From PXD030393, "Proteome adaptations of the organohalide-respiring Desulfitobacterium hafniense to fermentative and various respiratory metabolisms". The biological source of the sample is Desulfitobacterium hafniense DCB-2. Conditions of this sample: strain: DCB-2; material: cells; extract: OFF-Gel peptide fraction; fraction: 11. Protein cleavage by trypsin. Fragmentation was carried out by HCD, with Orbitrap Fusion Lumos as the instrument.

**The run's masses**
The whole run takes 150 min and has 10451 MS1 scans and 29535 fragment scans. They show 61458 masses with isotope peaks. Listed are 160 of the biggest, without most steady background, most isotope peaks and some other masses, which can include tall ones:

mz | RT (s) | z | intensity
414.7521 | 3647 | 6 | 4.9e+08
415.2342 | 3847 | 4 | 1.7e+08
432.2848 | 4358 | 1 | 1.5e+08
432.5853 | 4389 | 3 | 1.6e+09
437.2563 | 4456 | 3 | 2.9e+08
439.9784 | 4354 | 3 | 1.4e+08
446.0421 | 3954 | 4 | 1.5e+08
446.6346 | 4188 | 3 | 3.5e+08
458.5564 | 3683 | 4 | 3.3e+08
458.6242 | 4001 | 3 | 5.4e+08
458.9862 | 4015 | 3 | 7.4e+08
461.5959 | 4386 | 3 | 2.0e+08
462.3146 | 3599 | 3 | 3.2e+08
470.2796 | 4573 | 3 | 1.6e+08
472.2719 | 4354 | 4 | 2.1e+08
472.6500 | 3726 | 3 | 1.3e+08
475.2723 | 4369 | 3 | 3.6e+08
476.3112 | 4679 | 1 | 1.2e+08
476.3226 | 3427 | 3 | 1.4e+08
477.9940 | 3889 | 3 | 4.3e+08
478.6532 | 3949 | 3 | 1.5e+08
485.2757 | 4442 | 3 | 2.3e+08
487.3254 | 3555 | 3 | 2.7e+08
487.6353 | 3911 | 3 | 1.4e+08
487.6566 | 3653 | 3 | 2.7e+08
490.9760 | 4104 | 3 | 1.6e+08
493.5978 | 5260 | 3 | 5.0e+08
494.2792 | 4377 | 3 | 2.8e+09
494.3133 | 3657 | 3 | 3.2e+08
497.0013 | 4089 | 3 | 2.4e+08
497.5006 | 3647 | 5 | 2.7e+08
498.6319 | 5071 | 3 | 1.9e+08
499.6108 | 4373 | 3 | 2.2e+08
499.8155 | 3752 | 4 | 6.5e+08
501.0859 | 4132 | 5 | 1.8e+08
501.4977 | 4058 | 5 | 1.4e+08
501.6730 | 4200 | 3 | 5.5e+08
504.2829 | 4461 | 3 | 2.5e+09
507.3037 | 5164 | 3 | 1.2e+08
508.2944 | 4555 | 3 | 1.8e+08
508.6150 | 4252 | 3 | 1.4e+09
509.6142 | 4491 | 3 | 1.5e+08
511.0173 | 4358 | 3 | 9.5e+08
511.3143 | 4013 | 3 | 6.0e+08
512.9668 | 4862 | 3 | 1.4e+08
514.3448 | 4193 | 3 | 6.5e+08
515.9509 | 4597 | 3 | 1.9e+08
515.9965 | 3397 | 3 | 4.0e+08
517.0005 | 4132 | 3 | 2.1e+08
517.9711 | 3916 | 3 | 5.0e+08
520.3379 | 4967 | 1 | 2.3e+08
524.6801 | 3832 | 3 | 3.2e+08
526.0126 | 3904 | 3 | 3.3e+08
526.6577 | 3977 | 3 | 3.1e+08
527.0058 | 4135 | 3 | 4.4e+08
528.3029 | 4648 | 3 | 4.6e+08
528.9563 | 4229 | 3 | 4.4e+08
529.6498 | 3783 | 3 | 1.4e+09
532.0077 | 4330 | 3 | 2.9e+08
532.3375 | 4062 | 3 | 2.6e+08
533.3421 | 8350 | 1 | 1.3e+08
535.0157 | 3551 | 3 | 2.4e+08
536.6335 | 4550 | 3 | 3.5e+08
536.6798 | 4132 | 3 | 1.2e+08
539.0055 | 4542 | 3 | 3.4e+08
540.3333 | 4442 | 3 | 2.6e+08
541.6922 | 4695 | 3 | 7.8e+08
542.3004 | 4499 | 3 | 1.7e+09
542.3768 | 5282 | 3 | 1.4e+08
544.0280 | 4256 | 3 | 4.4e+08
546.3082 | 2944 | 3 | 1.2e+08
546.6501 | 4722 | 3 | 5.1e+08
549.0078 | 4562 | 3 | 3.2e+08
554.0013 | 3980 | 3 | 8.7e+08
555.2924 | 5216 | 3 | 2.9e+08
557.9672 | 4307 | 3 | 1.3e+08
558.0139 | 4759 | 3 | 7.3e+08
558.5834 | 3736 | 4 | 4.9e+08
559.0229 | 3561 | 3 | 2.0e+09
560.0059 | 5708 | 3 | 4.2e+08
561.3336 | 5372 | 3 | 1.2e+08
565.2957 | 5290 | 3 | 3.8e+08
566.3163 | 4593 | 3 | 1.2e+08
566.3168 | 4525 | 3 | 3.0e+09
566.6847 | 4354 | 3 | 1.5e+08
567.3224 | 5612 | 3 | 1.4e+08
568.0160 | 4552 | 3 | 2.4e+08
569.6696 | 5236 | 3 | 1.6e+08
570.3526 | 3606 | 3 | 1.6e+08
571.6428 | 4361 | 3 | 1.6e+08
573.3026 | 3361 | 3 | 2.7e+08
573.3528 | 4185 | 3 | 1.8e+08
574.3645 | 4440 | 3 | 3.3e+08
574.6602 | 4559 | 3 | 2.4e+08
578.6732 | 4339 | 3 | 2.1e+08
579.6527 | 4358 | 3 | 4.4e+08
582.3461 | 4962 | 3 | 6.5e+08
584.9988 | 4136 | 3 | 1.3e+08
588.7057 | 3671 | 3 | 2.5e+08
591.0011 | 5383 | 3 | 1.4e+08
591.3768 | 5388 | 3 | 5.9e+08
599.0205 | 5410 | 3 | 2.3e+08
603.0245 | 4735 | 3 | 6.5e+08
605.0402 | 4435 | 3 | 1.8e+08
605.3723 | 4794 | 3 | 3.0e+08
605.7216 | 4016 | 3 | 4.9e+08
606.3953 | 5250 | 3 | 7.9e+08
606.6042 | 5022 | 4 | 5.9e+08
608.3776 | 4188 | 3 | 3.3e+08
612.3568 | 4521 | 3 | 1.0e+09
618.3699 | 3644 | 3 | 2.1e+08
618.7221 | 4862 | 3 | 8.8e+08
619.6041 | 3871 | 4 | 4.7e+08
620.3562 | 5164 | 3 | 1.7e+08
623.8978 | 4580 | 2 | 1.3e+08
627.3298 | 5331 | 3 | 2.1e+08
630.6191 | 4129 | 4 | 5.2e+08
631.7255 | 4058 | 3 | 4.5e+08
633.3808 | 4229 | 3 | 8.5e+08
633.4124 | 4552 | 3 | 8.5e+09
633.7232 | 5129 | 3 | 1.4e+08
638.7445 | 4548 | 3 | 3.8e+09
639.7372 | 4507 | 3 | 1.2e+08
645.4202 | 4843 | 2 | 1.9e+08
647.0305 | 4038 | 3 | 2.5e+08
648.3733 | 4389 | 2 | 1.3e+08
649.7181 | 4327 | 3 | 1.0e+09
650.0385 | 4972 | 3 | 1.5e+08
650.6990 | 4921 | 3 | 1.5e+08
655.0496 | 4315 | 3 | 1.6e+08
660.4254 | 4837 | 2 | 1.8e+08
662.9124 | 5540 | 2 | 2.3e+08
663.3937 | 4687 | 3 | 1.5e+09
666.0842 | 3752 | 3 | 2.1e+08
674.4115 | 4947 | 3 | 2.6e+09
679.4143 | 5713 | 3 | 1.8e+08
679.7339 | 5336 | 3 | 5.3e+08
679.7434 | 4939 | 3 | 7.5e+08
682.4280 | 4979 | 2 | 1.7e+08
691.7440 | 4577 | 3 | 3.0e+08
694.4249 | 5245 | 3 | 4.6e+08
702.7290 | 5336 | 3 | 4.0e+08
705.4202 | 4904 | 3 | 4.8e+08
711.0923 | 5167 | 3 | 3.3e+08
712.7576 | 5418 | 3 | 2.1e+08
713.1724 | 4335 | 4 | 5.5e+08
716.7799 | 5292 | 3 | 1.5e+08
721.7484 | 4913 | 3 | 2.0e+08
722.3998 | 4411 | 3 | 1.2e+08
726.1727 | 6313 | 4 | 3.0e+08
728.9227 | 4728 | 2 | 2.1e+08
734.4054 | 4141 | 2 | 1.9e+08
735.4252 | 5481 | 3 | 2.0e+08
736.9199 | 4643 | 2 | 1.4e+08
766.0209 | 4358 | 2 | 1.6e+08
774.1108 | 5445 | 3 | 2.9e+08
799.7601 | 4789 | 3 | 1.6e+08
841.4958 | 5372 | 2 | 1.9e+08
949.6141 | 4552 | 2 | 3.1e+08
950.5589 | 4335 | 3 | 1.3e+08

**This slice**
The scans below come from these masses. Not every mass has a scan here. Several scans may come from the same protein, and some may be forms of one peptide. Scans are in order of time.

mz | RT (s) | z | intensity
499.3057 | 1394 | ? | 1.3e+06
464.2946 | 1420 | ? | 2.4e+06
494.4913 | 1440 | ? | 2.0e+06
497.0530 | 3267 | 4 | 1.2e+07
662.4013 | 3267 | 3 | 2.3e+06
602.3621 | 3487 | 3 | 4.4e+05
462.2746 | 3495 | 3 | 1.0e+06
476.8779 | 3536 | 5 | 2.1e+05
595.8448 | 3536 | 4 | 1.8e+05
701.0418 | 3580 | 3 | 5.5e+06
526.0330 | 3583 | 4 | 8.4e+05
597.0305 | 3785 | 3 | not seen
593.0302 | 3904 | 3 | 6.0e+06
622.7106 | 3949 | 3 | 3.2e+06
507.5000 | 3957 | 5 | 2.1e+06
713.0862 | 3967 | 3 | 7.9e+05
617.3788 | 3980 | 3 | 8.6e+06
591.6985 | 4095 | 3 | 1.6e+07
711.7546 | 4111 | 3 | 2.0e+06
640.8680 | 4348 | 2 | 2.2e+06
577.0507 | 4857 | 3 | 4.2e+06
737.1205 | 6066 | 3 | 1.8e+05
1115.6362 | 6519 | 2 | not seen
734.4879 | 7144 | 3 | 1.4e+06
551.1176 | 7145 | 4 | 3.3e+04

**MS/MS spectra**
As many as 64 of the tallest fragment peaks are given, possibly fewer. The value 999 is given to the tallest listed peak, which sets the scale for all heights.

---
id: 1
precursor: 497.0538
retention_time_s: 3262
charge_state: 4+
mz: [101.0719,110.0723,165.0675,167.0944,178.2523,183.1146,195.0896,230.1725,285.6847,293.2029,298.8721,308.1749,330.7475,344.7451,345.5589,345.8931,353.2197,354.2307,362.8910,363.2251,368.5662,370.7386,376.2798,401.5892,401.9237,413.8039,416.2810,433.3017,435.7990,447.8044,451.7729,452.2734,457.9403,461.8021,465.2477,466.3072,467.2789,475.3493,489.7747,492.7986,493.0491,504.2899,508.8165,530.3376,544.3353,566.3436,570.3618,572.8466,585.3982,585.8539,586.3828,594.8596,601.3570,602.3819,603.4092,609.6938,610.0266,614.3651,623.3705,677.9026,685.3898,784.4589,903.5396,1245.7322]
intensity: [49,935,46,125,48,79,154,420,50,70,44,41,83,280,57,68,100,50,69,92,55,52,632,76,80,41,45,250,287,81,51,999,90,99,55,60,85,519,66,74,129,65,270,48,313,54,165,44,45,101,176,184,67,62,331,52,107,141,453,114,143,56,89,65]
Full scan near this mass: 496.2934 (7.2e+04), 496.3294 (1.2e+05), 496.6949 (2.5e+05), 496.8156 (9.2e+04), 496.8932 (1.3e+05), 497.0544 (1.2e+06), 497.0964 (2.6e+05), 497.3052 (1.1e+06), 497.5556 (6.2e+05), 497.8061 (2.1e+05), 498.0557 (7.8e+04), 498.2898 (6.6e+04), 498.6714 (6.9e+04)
Candidate sequences: {"[+229.1629]-K[+229.1629]NSDIATGHQVK[+229.1629]": 0.99}
Protein: Prepilin-type N-terminal cleavage/methylation domain-containing protein (Dhaf_3525, B8FQ82)
Explained peaks: 101.07 [imm(Q)], 110.07 [imm(H)], 167.09 [int(GH-CO)], 195.09 [int(GH)], 230.17 [whole tag], 370.74 [y4++], 376.28 [y1], 452.27 [b4++], 475.35 [y2], 492.80 [p-NH3++++], 493.05 [p-NH3++++ isotope], 504.29 [b10+++], 508.82 [b5++], 544.34 [b6++], 585.40 [y3-H2O], 585.85 [b7-H2O++], 586.38 [y3-NH3], 594.86 [b7++], 603.41 [y3], 614.37 [b8-H2O++], 623.37 [b8++], 903.54 [b4], 1245.73 [b8]

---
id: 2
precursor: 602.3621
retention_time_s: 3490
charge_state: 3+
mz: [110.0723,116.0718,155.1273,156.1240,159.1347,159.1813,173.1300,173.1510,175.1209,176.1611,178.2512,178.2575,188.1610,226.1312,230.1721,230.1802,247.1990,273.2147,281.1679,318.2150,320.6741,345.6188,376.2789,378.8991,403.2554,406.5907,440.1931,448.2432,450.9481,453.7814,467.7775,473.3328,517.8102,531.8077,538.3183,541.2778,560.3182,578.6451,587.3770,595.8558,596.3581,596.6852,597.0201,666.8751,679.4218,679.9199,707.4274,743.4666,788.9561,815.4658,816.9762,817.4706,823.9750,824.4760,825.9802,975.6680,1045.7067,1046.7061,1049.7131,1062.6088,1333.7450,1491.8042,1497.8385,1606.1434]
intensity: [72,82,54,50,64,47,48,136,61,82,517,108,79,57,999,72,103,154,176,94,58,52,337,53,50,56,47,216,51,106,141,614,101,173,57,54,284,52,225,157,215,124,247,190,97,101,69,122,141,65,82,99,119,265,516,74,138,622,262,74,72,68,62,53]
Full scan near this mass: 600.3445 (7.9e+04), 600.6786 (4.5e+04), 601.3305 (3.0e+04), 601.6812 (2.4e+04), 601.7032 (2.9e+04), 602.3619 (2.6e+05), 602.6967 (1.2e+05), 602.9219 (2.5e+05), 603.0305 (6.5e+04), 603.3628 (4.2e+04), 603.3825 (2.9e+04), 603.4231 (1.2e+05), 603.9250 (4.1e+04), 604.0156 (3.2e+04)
Candidate sequences: {"[+229.1629]-W[+31.9898]K[+229.1629]EQGVNPK[+229.1629]": 0.90}
Protein: Bifunctional protein FolD 2 (folD2, Q24UZ7)
Explained peaks: 230.17 [whole tag], 376.28 [y1], 403.26 [b2++], 448.24 [b1], 467.78 [b3++], 473.33 [y2], 531.81 [b4++], 560.32 [b5++], 587.38 [y3], 596.36 [p-H2O+++], 596.69 [p-NH3+++], 597.02 [p-NH3+++ isotope], 666.88 [b7++], 679.42 [y8++], 679.92 [y8++ isotope], 743.47 [y5], 1062.61 [b4]

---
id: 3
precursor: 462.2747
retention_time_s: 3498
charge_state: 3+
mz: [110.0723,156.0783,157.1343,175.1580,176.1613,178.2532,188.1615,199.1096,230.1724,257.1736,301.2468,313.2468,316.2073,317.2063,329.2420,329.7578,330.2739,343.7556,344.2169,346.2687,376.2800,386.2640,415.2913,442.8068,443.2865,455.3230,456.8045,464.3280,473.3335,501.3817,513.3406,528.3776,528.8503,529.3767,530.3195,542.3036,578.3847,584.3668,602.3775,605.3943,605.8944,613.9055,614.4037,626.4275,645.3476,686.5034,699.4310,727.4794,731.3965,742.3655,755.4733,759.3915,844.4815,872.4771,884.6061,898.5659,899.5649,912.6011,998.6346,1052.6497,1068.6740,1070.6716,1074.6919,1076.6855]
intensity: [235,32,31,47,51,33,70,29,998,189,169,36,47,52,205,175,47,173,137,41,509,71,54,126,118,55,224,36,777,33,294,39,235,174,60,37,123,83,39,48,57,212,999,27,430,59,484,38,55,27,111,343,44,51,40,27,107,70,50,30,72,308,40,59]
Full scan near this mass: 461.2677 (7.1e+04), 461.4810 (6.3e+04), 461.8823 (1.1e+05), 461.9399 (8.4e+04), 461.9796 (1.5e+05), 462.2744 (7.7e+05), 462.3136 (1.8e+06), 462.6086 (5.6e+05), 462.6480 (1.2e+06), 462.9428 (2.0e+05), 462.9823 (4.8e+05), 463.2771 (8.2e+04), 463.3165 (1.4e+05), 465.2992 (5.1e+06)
Candidate sequences: {"[+229.1629]-NVSDNLHK[+229.1629]": 0.99}
Protein: 2-isopropylmalate synthase (leuA, Q24PE3)
Explained peaks: 110.07 [imm(H)], 230.17 [whole tag], 257.17 [y2++], 344.22 [b1], 376.28 [y1], 415.29 [a2], 443.29 [b2], 513.34 [y2], 530.32 [b3], 626.43 [y3], 645.35 [b4], 731.40 [a5], 742.37 [b5-NH3], 759.39 [b5], 844.48 [a6], 872.48 [b6]

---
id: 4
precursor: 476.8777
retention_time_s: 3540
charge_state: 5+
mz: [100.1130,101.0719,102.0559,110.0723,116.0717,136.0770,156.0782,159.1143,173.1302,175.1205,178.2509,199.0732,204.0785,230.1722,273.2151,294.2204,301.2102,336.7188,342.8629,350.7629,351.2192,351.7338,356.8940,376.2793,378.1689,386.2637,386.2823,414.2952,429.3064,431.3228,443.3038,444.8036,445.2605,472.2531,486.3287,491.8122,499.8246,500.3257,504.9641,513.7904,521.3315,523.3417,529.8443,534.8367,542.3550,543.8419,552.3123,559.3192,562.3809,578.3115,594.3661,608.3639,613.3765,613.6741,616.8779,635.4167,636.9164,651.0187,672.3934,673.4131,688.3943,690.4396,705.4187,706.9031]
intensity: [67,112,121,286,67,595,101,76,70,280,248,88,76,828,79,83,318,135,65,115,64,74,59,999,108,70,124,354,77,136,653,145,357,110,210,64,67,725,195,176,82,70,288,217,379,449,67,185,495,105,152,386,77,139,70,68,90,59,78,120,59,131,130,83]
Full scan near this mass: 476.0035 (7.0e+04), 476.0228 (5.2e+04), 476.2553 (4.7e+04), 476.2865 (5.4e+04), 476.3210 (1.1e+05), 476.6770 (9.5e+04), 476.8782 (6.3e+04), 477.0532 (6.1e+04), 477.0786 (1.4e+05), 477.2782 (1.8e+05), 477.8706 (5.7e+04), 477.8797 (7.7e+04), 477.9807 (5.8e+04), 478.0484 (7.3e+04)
Candidate sequences: {"[+229.1629]-AIQYYK[+229.1629]EHGNK[+229.1629]GER": 0.95}
Protein: Nitrite and sulphite reductase 4Fe-4S region (Dhaf_0868, B8FX45)
Explained peaks: 101.07 [imm(Q)], 102.06 [imm(E)], 110.07 [imm(H)], 136.08 [imm(Y)], 175.12 [y1], 230.17 [whole tag], 273.22 [a1], 301.21 [b1], 342.86 [y7+++], 414.30 [b2], 445.26 [y6++], 504.96 [y9+++], 513.79 [y7++], 542.36 [b3], 559.32 [y10+++], 578.31 [y8++], 613.38 [b6++], 613.67 [y11+++], 688.39 [b4-NH3], 705.42 [b4]

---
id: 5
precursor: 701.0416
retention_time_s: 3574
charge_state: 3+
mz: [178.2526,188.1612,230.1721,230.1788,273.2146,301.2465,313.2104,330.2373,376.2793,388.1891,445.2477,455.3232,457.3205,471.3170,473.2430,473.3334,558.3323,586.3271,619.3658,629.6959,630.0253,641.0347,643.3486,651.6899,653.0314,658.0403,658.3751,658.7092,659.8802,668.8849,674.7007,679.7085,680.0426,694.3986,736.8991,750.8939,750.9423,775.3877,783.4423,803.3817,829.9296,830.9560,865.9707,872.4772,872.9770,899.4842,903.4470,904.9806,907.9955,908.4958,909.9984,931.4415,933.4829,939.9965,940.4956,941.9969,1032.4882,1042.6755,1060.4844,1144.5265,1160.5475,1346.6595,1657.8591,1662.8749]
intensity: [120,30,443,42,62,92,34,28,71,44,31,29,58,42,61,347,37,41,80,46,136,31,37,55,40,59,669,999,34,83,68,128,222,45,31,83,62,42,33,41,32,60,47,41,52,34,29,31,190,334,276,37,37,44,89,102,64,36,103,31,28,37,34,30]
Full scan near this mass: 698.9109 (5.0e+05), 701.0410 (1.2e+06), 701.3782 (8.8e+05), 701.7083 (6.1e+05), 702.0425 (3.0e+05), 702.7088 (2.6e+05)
Candidate sequences: {"[+229.1629]-M[+15.9949]C[+57.0215]LGC[+57.0215]QEM[+15.9949]K[+229.1629]PK[+229.1629]": 0.60}
Protein: YlxR domain-containing protein (Dhaf_3678, B8FR08), if the peptide is right
Explained peaks: 230.17 [whole tag], 376.28 [y1], 473.33 [y2]

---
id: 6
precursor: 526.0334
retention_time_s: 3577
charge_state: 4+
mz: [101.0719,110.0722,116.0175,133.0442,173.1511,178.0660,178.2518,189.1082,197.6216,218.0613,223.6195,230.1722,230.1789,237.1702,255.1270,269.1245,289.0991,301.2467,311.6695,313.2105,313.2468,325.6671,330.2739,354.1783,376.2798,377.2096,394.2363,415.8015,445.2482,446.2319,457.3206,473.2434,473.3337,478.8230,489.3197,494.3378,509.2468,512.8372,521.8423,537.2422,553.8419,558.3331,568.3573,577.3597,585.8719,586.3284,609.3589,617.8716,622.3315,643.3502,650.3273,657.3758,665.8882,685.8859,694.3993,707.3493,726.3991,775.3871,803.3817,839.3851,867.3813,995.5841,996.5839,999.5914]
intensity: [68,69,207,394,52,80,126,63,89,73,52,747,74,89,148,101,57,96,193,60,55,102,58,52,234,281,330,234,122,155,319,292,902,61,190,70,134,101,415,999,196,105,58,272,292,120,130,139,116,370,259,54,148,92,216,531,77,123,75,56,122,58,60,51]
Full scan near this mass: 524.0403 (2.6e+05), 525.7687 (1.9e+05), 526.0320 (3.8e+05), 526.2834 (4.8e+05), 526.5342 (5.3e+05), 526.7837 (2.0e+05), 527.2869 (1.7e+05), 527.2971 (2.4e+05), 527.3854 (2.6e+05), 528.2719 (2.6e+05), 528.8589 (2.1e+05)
Candidate sequences: {"[+229.1629]-M[+15.9949]C[+57.0215]LGC[+57.0215]QEM[+15.9949]K[+229.1629]PK[+229.1629]": 0.99}
Protein: YlxR domain-containing protein (Dhaf_3678, B8FR08)
Explained peaks: 101.07 [imm(Q)], 133.04 [imm(C(cam))], 230.17 [whole tag], 237.17 [y2++], 376.28 [y1], 377.21 [b1], 415.80 [y3++], 457.32 [y4-CH4SO++], 473.24 [b2-CH4SO], 473.33 [y2], 489.32 [y4++], 509.25 [a2], 521.84 [y5-CH4SO++], 537.24 [b2], 553.84 [y5++], 585.87 [y6-CH4SO++], 586.33 [b3-CH4SO], 609.36 [y6-NH3++], 617.87 [y6++], 622.33 [a3], 643.35 [b4-CH4SO], 650.33 [b3], 694.40 [y8-CH4SO++], 707.35 [b4], 726.40 [y8++], 803.38 [b5-CH4SO], 839.39 [a5], 867.38 [b5]

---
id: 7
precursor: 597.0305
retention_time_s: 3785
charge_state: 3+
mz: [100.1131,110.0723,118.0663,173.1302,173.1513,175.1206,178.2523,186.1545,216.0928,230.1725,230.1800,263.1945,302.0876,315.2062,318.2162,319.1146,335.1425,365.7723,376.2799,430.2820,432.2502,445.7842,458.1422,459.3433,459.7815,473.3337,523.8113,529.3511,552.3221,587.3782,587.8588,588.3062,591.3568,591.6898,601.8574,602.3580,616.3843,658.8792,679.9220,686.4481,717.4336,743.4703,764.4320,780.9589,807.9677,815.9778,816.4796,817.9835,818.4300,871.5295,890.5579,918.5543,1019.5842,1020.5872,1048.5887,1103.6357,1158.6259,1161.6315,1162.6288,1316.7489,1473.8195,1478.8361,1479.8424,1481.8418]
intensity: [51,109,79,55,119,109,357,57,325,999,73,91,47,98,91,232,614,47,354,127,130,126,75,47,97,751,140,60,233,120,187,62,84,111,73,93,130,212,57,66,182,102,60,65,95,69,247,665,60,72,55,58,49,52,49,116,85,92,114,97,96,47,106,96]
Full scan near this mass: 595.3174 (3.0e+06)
Relative to scan 2, the neutral mass is about 15.99 Da lighter. Recurring here: scan 2's y1, y2, y3 and y5. Shifted by that mass, divided by the ion's charge: scan 2's b1 to 432.25, b3++ to 459.78, b4++ to 523.81, b5++ to 552.32, b7++ to 658.88.
Candidate sequences: {"[+229.1629]-W[+15.9949]K[+229.1629]EQGVNPK[+229.1629]": 0.90}
Protein: Bifunctional protein FolD 2 (folD2, Q24UZ7)
Explained peaks: 230.17 [whole tag], 376.28 [y1], 432.25 [b1], 459.78 [b3++], 473.33 [y2], 523.81 [b4++], 552.32 [b5++], 587.38 [y3], 591.36 [p-NH3+++], 591.69 [p-NH3+++ isotope], 601.86 [b6++], 602.36 [b6++ isotope], 658.88 [b7++], 686.45 [y4], 743.47 [y5], 871.53 [y6], 890.56 [a3], 918.55 [b3], 1103.64 [b5], 1316.75 [b7]

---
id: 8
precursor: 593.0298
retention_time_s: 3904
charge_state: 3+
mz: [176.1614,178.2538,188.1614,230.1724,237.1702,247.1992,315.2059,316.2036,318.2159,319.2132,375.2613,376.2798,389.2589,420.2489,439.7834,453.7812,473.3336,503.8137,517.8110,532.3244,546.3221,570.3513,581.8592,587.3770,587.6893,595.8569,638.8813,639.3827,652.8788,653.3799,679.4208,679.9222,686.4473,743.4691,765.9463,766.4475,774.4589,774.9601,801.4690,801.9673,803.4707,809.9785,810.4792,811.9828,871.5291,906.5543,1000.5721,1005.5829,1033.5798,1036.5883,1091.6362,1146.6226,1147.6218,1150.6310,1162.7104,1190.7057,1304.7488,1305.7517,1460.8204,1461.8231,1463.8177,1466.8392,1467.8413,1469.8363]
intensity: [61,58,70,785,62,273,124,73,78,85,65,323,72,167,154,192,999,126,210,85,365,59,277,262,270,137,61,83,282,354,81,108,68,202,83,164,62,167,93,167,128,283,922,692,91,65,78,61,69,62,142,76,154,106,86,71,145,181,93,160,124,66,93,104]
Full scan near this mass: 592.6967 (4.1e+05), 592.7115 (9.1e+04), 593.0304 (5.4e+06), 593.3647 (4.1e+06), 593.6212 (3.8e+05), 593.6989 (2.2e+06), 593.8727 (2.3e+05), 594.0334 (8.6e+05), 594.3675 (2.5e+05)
Compared with scan 7, the neutral mass is about 12.00 Da lighter. Recurring here: that scan's y1, y2, y3, y4, y5 and y6. Moved by the same mass, divided by the ion's charge: scan 7's b1 to 420.25, b3 to 906.55, b3++ to 453.78, b4++ to 517.81, b5 to 1091.64.
Candidate sequences: {"[+229.1629]-W[+3.9949]K[+229.1629]EQGVNPK[+229.1629]": 0.90}
Protein: Bifunctional protein FolD 2 (folD2, Q24UZ7)
Explained peaks: 230.17 [whole tag], 237.17 [y2++], 376.28 [y1], 389.26 [b2++], 420.25 [b1], 453.78 [b3++], 473.33 [y2], 517.81 [b4++], 546.32 [b5++], 570.35 [y3-NH3], 587.38 [y3], 595.86 [b6++], 652.88 [b7++], 653.38 [b7++ isotope], 679.42 [y8++], 679.92 [y8++ isotope], 686.45 [y4], 743.47 [y5], 871.53 [y6], 906.55 [b3], 1000.57 [y7], 1091.64 [b5], 1162.71 [a6], 1190.71 [b6], 1304.75 [b7], 1305.75 [b7 isotope]

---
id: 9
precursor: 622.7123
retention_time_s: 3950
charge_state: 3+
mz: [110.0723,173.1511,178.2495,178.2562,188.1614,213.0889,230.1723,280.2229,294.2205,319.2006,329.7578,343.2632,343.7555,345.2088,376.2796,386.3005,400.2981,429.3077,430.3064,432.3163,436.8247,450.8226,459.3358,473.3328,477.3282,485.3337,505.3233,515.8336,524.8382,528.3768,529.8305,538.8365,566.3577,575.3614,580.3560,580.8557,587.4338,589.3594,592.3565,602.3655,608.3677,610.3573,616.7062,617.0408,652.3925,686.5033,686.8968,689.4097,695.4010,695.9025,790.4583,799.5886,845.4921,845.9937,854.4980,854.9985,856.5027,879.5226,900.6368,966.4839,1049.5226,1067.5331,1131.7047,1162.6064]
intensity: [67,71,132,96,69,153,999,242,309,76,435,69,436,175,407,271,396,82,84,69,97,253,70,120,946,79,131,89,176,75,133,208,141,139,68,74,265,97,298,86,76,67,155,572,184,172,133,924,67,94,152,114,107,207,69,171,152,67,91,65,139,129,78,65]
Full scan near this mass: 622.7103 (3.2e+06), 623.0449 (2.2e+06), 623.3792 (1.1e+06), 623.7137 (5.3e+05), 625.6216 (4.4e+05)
Candidate sequences: no confident match

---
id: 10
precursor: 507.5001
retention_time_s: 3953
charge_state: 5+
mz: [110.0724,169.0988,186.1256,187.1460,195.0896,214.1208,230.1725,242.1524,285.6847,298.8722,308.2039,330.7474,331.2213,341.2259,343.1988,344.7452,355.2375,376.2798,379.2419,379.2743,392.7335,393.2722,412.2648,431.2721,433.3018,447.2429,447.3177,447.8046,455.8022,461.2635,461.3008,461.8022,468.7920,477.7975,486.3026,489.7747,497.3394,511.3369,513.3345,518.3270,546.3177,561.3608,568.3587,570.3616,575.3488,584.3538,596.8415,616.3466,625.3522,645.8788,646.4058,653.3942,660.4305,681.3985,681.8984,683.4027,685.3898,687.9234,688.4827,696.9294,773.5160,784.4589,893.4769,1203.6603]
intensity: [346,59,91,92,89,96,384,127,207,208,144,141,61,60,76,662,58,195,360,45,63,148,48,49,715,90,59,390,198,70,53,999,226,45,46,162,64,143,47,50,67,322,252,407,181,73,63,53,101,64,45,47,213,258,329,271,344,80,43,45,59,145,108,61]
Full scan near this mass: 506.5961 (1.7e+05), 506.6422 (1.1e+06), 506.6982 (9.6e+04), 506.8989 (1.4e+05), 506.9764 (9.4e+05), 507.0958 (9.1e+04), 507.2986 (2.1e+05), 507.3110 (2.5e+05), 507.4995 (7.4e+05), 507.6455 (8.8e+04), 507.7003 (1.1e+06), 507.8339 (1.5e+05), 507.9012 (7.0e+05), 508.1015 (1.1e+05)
Candidate sequences: {"[+42.0106]-K[+229.1629]SM[+15.9949]NIRNIAIIAHVDHGK[+229.1629]": 0.90}
Protein: Large ribosomal subunit assembly factor BipA (bipA, B8FWE0)
Explained peaks: 110.07 [imm(H)], 230.17 [whole tag], 285.68 [y3++], 343.20 [y4++], 376.28 [y1], 392.73 [y5++], 433.30 [y2], 461.26 [y6++], 570.36 [y3], 685.39 [y4], 784.46 [y5]

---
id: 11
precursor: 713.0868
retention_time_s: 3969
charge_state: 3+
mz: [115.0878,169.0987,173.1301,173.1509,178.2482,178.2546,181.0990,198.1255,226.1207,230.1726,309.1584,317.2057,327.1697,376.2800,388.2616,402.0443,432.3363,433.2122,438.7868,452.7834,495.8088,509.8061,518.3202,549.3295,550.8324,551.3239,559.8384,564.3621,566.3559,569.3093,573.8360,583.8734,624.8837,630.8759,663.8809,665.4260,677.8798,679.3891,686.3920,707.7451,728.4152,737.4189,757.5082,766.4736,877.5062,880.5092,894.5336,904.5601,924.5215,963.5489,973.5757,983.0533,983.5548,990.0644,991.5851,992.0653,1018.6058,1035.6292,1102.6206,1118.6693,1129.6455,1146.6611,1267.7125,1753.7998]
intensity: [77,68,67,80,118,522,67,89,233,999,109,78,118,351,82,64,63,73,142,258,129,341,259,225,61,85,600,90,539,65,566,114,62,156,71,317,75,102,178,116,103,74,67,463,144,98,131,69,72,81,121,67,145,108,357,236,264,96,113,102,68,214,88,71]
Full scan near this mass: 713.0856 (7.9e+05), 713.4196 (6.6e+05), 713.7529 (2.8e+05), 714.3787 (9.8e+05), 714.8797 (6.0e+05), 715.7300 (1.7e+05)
Candidate sequences: {"[+229.1629]-SK[+229.1629]TENQPQTVW[+3.9949]K[+229.1629]": 0.90}
Protein: DUF7479 domain-containing protein (Dhaf_3144, B8G1B4)
Explained peaks: 198.13 [int(QP-CO)], 226.12 [int(QP)], 230.17 [whole tag], 309.16 [int(PQT-H2O)], 317.21 [b1], 327.17 [int(PQT)], 376.28 [y1], 388.26 [b3++], 452.78 [b4++], 509.81 [b5++], 549.33 [y2-NH3], 551.32 [y7-H2O++], 566.36 [y2], 573.84 [b6++], 665.43 [y3], 677.88 [b8-NH3++], 686.39 [b8++], 757.51 [b3-H2O], 766.47 [y4], 877.51 [y5-NH3], 894.53 [y5], 904.56 [b4], 973.58 [y6-H2O], 991.59 [y6], 1018.61 [b5], 1102.62 [y7-NH3], 1118.67 [a6], 1129.65 [b6-NH3], 1146.66 [b6]

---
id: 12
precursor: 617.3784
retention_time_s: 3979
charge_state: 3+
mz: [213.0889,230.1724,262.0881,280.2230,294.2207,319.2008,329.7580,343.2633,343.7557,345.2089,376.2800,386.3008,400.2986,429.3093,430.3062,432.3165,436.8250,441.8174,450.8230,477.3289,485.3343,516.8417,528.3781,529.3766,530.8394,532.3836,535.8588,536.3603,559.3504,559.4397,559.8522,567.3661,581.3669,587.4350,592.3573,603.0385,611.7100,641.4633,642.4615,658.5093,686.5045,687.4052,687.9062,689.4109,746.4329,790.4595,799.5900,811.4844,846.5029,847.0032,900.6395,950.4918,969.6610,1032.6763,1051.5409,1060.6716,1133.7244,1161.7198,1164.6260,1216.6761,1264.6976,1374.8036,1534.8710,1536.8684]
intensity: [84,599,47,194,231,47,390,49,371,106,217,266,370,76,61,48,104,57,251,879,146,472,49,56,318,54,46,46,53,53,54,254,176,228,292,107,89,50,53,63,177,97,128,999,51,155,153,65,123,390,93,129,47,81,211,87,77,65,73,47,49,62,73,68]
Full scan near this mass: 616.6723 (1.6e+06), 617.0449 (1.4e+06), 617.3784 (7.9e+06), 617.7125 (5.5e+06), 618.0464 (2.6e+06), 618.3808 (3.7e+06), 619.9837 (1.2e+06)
Candidate sequences: {"[+229.1629]-K[+229.1629]VITC[+57.0215]TPDTK[+229.1629]": 0.99}
Protein: CBS domain containing protein (Dhaf_4941, B8G0J8)
Explained peaks: 213.09 [int(PD)], 230.17 [whole tag], 262.09 [int(TC[+57.0215])], 294.22 [b1++], 343.76 [b2++], 345.21 [y4++], 376.28 [y1], 400.30 [b3++], 441.82 [b4-H2O++], 450.82 [b4++], 477.33 [y2], 530.84 [b5++], 559.44 [a1], 581.37 [b6++], 587.44 [b1], 592.36 [y3], 611.71 [p-NH3+++], 658.51 [a2], 686.50 [b2], 687.41 [b8++], 687.91 [b8++ isotope], 689.41 [y4], 790.46 [y5], 799.59 [b3], 900.64 [b4], 950.49 [y6], 1032.68 [a5], 1051.54 [y7], 1060.67 [b5], 1133.72 [a6], 1161.72 [b6], 1164.63 [y8]

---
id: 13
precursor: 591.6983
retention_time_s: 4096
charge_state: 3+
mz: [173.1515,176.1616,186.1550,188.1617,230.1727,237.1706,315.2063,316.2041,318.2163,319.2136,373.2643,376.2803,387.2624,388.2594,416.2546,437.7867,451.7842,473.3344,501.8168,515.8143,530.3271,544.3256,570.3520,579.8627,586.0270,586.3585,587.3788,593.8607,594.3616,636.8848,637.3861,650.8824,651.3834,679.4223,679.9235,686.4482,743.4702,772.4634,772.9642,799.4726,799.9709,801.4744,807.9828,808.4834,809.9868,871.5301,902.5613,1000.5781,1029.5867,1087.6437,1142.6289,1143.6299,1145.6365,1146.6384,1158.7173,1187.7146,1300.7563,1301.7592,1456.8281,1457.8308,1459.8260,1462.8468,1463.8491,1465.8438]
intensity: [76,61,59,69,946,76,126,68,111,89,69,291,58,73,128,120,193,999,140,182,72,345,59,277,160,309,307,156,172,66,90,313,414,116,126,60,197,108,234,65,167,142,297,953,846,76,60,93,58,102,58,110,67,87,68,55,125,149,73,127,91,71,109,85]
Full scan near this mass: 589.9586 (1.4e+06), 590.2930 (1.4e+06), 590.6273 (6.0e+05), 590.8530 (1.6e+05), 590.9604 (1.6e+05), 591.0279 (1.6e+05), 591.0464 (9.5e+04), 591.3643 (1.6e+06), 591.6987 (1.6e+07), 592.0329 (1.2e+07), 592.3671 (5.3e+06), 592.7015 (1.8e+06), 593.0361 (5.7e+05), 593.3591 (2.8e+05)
Compared with scan 8, this peptide measures about 3.99 Da lighter. Recurring here: that scan's y2, y2++, y3, y4, y5, y6, y7 and y8++. Shifted by that mass, divided by the ion's charge: scan 8's b1 to 416.25, b2++ to 387.26, b3 to 902.56, b3++ to 451.78, b4++ to 515.81.
Candidate sequences: {"[+229.1629]-WK[+229.1629]EQGVNPK[+229.1629]": 0.99}
Protein: Bifunctional protein FolD 2 (folD2, Q24UZ7)
Explained peaks: 230.17 [whole tag], 237.17 [y2++], 376.28 [y1], 387.26 [b2++], 388.26 [a1], 416.25 [b1], 451.78 [b3++], 473.33 [y2], 515.81 [b4++], 544.33 [b5++], 570.35 [y3-NH3], 586.03 [p-NH3+++], 586.36 [p-NH3+++ isotope], 587.38 [y3], 593.86 [b6++], 594.36 [b6++ isotope], 650.88 [b7++], 651.38 [b7++ isotope], 679.42 [y8++], 679.92 [y8++ isotope], 686.45 [y4], 743.47 [y5], 871.53 [y6], 902.56 [b3], 1000.58 [y7], 1087.64 [b5], 1300.76 [b7], 1301.76 [b7 isotope]

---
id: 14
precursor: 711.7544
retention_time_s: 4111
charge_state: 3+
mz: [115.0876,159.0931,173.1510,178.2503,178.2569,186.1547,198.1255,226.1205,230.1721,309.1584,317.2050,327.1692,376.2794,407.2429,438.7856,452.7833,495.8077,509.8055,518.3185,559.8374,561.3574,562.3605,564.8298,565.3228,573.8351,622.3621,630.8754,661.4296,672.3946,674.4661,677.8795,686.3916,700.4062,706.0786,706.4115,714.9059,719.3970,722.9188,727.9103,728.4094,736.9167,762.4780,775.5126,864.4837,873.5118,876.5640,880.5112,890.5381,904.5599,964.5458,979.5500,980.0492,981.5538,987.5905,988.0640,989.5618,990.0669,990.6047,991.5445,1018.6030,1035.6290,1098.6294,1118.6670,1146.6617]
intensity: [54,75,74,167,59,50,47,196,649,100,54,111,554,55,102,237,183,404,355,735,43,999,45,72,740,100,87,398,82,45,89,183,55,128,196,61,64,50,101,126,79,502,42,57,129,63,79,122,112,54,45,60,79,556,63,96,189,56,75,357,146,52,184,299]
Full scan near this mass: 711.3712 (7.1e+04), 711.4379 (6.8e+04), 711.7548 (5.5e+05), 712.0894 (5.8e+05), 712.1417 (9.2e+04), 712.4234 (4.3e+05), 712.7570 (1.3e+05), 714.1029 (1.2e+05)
Relative to scan 11, the neutral mass is about 4.00 Da lighter. Shared peaks include that scan's b4, b4++, b5, b5++, b6, b6++, b8++ and y1. Moved by the same mass: that scan's y2 to 562.36, y3 to 661.43, y4 to 762.48, y5 to 890.54, y6 to 987.59.
Candidate sequences: {"[+229.1629]-SK[+229.1629]TENQPQTVWK[+229.1629]": 0.99}
Protein: DUF7479 domain-containing protein (Dhaf_3144, B8G1B4)
Explained peaks: 159.09 [imm(W)], 198.13 [int(QP-CO)], 226.12 [int(QP)], 230.17 [whole tag], 309.16 [int(PQT-H2O)], 317.21 [b1], 327.17 [int(PQT)], 376.28 [y1], 452.78 [b4++], 509.81 [b5++], 562.36 [y2], 564.83 [b6-H2O++], 565.32 [b6-NH3++], 573.84 [b6++], 622.36 [b7++], 661.43 [y3], 674.47 [b2], 677.88 [b8-NH3++], 686.39 [b8++], 706.08 [p-NH3+++], 706.41 [p-NH3+++ isotope], 727.91 [b9-H2O++], 728.41 [b9-NH3++], 736.92 [b9++], 762.48 [y4], 775.51 [b3], 873.51 [y5-NH3], 876.56 [a4], 890.54 [y5], 904.56 [b4], 987.59 [y6], 990.60 [a5], 1018.60 [b5], 1098.63 [y7-NH3], 1118.67 [a6], 1146.66 [b6]

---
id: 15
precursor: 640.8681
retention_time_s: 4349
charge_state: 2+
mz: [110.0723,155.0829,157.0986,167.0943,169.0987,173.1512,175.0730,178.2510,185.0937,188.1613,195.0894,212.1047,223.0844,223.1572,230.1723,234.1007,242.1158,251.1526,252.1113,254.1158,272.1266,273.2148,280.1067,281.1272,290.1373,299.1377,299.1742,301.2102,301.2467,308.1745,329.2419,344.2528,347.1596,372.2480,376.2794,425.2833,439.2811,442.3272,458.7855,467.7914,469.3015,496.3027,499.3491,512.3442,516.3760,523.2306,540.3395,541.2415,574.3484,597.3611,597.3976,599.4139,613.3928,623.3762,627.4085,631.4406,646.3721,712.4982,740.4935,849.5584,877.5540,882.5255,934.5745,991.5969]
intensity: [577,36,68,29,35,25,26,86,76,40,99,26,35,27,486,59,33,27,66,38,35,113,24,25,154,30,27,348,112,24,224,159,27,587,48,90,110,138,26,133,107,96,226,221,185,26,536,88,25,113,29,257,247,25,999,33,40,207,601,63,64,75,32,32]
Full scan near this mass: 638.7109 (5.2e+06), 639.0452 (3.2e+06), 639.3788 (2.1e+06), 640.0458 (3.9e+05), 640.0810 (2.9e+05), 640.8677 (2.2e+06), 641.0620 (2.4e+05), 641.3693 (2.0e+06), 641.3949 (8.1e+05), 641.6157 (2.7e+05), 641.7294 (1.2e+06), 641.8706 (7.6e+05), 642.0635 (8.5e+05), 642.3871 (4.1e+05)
Candidate sequences: {"[+229.1629]-VLGQLHGGPSS": 0.99}
Protein: Protease 1 (P15636, Achromobacter lyticus), a common contaminant
Explained peaks: 110.07 [imm(H)], 155.08 [int(GP)], 157.10 [int(PS-CO)], 167.09 [int(HG-CO)], 175.07 [y2-H2O], 185.09 [int(PS)], 195.09 [int(HG)], 212.10 [int(GGP)], 223.16 [int(LH-CO)], 230.17 [whole tag], 242.12 [int(GPS)], 251.15 [int(LH)], 252.11 [int(HGG)], 272.13 [y3-H2O], 290.14 [y3], 299.14 [int(GGPS)], 299.17 [int(LGQ)], 301.25 [a1], 308.17 [int(LHG)], 329.24 [b1], 347.16 [y4], 439.28 [b6++], 442.33 [b2], 458.79 [b7-H2O++], 467.79 [b7++], 496.30 [b8++], 499.35 [b3], 523.23 [y6-H2O], 541.24 [y6], 599.41 [a4], 627.41 [b4], 712.50 [a5], 740.49 [b5], 849.56 [a6], 877.55 [b6], 934.57 [b7], 991.60 [b8]

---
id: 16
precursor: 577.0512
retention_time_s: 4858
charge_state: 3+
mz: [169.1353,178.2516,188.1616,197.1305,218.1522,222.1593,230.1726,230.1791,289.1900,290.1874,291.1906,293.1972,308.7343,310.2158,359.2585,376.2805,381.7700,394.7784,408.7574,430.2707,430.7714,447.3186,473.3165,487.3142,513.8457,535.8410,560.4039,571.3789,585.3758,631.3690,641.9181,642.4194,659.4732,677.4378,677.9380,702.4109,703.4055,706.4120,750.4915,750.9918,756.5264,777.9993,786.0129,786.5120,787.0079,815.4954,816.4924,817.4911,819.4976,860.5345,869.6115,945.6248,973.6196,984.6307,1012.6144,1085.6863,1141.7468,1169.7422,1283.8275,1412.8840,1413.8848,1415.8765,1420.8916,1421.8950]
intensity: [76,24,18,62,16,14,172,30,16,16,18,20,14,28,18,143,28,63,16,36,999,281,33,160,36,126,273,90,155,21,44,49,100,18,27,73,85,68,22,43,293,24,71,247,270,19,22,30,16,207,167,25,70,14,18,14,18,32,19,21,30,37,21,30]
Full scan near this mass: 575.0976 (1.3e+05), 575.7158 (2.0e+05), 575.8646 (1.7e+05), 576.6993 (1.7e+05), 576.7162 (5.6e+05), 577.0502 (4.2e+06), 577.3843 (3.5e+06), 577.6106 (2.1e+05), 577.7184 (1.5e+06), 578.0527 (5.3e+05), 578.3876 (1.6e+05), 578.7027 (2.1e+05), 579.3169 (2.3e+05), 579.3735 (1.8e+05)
Candidate sequences: {"[+229.1629]-GK[+229.1629]TDLPVIAK[+229.1629]": 0.99}
Protein: Dihydroorotate dehydrogenase (pyrD, B8FT08)
Explained peaks: 169.14 [int(PV-CO)], 197.13 [int(PV)], 230.17 [whole tag], 310.22 [int(LPV)], 376.28 [y1], 430.77 [b4++], 447.32 [y2], 487.31 [b5++], 535.84 [b6++], 560.40 [y3], 571.38 [p-NH3+++], 585.38 [b7++], 641.92 [b8++], 642.42 [b8++ isotope], 659.47 [y4], 677.44 [b9++], 677.94 [b9++ isotope], 756.53 [y5], 860.53 [b4], 869.61 [y6], 945.62 [a5], 973.62 [b5], 1085.69 [y8], 1141.75 [a7], 1169.74 [b7]

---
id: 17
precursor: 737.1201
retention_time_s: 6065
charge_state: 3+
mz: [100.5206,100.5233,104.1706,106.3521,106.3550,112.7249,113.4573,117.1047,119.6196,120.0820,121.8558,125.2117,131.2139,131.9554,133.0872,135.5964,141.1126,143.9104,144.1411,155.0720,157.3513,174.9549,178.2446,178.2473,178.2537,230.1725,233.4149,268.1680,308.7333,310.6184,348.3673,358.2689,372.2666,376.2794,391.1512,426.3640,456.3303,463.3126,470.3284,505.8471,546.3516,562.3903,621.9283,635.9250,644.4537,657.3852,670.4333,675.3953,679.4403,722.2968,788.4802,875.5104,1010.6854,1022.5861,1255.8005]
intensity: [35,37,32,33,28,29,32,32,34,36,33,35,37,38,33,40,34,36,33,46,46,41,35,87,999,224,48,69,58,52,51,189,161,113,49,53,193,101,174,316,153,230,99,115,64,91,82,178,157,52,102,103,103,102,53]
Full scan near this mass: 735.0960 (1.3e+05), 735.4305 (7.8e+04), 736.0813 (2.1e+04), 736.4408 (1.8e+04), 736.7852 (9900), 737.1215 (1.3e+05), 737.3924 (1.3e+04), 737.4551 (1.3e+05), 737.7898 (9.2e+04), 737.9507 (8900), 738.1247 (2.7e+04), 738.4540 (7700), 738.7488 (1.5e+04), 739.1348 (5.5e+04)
Candidate sequences: {"[+229.1629]-GK[+229.1629]VPVALFSLEM[+15.9949]SK[+229.1629]": 0.99}
Protein: Replicative DNA helicase (Dhaf_4929, B8G0I7)
Explained peaks: 120.08 [imm(F)], 230.17 [whole tag], 268.17 [int(PVA)], 358.27 [y1-H2O], 372.27 [b3++], 376.28 [y1], 463.31 [y2], 470.33 [b5++], 505.85 [b6++], 546.35 [y3-CH4SO], 562.39 [b7++], 635.93 [b8++], 644.45 [b2], 670.43 [b9-H2O++], 675.40 [y4-CH4SO], 679.44 [b9++], 788.48 [y5-CH4SO], 875.51 [y6-CH4SO], 1010.69 [b6], 1022.59 [y7-CH4SO]

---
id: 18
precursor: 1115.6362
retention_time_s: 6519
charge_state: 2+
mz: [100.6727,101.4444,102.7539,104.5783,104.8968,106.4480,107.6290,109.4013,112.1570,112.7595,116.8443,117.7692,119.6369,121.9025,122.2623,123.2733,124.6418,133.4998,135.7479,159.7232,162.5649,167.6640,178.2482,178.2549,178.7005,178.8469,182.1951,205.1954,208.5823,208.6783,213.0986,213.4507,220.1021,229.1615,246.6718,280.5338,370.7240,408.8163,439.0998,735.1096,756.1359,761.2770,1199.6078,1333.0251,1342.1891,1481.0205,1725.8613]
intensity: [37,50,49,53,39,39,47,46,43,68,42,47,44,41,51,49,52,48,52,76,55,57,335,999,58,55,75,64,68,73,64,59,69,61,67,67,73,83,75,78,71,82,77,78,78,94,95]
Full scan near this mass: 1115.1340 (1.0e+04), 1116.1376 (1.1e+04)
Candidate sequences: unidentified

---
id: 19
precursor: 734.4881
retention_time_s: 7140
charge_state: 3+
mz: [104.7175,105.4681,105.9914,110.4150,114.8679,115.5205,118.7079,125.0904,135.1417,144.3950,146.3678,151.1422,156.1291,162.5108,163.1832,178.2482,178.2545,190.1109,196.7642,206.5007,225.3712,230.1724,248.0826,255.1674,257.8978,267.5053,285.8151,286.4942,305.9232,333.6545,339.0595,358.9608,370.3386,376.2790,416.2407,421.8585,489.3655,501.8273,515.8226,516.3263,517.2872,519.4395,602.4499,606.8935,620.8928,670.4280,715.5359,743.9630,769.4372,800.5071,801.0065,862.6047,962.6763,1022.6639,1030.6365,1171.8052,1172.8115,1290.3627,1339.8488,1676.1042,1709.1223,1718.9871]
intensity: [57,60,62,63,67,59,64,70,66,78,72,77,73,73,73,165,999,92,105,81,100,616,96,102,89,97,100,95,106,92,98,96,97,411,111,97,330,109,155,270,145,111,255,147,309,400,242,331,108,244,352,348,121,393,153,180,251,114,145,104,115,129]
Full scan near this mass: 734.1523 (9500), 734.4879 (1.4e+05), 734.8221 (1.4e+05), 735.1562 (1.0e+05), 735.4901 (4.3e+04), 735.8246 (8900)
Candidate sequences: {"[+229.1629]-GETVGK[+229.1629]PLVFLILK[+229.1629]": 0.99}
Protein: Bifunctional protein FolD 2 (folD2, Q24UZ7)
Explained peaks: 230.17 [whole tag], 376.28 [y1], 416.24 [b2], 489.37 [y2], 515.82 [b6++], 517.29 [b3], 602.45 [y3], 620.89 [b8++], 670.43 [b9++], 715.54 [y4], 743.96 [b10++], 800.51 [b11++], 801.01 [b11++ isotope], 862.60 [y5], 1030.64 [b6], 1171.81 [y8], 1172.81 [y8 isotope], 1339.85 [b9]

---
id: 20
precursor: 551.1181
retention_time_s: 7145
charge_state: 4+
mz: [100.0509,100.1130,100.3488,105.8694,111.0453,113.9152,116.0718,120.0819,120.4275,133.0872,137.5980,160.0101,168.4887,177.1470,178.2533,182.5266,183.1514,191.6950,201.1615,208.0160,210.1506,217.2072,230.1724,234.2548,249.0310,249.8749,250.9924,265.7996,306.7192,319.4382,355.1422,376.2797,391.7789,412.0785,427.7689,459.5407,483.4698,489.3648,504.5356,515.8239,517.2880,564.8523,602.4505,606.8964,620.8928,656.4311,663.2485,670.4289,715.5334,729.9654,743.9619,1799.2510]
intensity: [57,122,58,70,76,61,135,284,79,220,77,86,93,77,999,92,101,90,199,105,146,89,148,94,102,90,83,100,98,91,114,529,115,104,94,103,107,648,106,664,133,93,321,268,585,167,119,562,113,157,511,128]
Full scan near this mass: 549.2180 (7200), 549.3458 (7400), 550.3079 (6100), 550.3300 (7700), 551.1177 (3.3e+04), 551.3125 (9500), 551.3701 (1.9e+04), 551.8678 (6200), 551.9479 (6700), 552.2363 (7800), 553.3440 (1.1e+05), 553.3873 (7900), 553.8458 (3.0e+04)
Same neutral mass as scan 19, at another charge and at about the same time. Shared peaks include that scan's b6++, b8++, b9++, b10++, y1, y2, y3 and y4.
Candidate sequences: {"[+229.1629]-GETVGK[+229.1629]PLVFLILK[+229.1629]": 0.99}
Protein: Bifunctional protein FolD 2 (folD2, Q24UZ7)
Explained peaks: 120.08 [imm(F)], 230.17 [whole tag], 376.28 [y1], 489.36 [y2], 515.82 [b6++], 517.29 [b3], 602.45 [y3], 620.89 [b8++], 670.43 [b9++], 715.53 [y4], 743.96 [b10++]

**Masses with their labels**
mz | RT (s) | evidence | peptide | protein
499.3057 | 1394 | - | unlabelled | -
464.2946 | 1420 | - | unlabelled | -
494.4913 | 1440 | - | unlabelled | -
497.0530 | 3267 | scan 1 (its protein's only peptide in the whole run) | [+229.1629]-K[+229.1629]NSDIATGHQVK[+229.1629] | Prepilin-type N-terminal cleavage/methylation domain-containing protein (B8FQ82) (rests on one peptide)
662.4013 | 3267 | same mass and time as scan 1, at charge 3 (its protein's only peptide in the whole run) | [+229.1629]-K[+229.1629]NSDIATGHQVK[+229.1629] | Prepilin-type N-terminal cleavage/methylation domain-containing protein (B8FQ82) (rests on one peptide)
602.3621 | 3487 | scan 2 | [+229.1629]-W[+31.9898]K[+229.1629]EQGVNPK[+229.1629] | folD2
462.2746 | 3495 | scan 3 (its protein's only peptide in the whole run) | [+229.1629]-NVSDNLHK[+229.1629] | leuA (rests on one peptide)
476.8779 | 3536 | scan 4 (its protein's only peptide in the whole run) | [+229.1629]-AIQYYK[+229.1629]EHGNK[+229.1629]GER | Nitrite and sulphite reductase 4Fe-4S region (B8FX45) (rests on one peptide)
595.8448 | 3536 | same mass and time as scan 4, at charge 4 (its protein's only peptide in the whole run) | [+229.1629]-AIQYYK[+229.1629]EHGNK[+229.1629]GER | Nitrite and sulphite reductase 4Fe-4S region (B8FX45) (rests on one peptide)
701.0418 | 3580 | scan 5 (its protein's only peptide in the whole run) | [+229.1629]-M[+15.9949]C[+57.0215]LGC[+57.0215]QEM[+15.9949]K[+229.1629]PK[+229.1629] (uncertain) | YlxR domain-containing protein (B8FR08), if the peptide is right (rests on one peptide)
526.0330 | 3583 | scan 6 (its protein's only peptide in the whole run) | [+229.1629]-M[+15.9949]C[+57.0215]LGC[+57.0215]QEM[+15.9949]K[+229.1629]PK[+229.1629] | YlxR domain-containing protein (B8FR08) (rests on one peptide)
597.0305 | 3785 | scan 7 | [+229.1629]-W[+15.9949]K[+229.1629]EQGVNPK[+229.1629] | folD2
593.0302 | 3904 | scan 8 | [+229.1629]-W[+3.9949]K[+229.1629]EQGVNPK[+229.1629] | folD2
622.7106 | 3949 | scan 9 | unlabelled | -
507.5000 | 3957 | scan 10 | [+42.0106]-K[+229.1629]SM[+15.9949]NIRNIAIIAHVDHGK[+229.1629] | bipA
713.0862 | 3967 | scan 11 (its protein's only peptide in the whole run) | [+229.1629]-SK[+229.1629]TENQPQTVW[+3.9949]K[+229.1629] | DUF7479 domain-containing protein (B8G1B4) (rests on one peptide)
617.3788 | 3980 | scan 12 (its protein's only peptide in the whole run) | [+229.1629]-K[+229.1629]VITC[+57.0215]TPDTK[+229.1629] | CBS domain containing protein (B8G0J8) (rests on one peptide)
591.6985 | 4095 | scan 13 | [+229.1629]-WK[+229.1629]EQGVNPK[+229.1629] | folD2
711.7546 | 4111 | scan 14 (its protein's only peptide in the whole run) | [+229.1629]-SK[+229.1629]TENQPQTVWK[+229.1629] | DUF7479 domain-containing protein (B8G1B4) (rests on one peptide)
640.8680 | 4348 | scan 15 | [+229.1629]-VLGQLHGGPSS | Protease 1 (P15636) of Achromobacter lyticus, a contaminant
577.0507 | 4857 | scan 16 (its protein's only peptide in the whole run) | [+229.1629]-GK[+229.1629]TDLPVIAK[+229.1629] | pyrD (rests on one peptide)
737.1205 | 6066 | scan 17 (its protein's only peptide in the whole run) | [+229.1629]-GK[+229.1629]VPVALFSLEM[+15.9949]SK[+229.1629] | Replicative DNA helicase (B8G0I7) (rests on one peptide)
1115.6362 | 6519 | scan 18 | unlabelled | -
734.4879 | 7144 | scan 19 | [+229.1629]-GETVGK[+229.1629]PLVFLILK[+229.1629] | folD2
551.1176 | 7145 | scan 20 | [+229.1629]-GETVGK[+229.1629]PLVFLILK[+229.1629] | folD2

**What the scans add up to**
- Scans 2, 7, 8, 13, 19 and 20: 2 peptides of Bifunctional protein FolD 2 (folD2, Q24UZ7). These scans cover residues 25-33 and 166-179 of its 284 residues.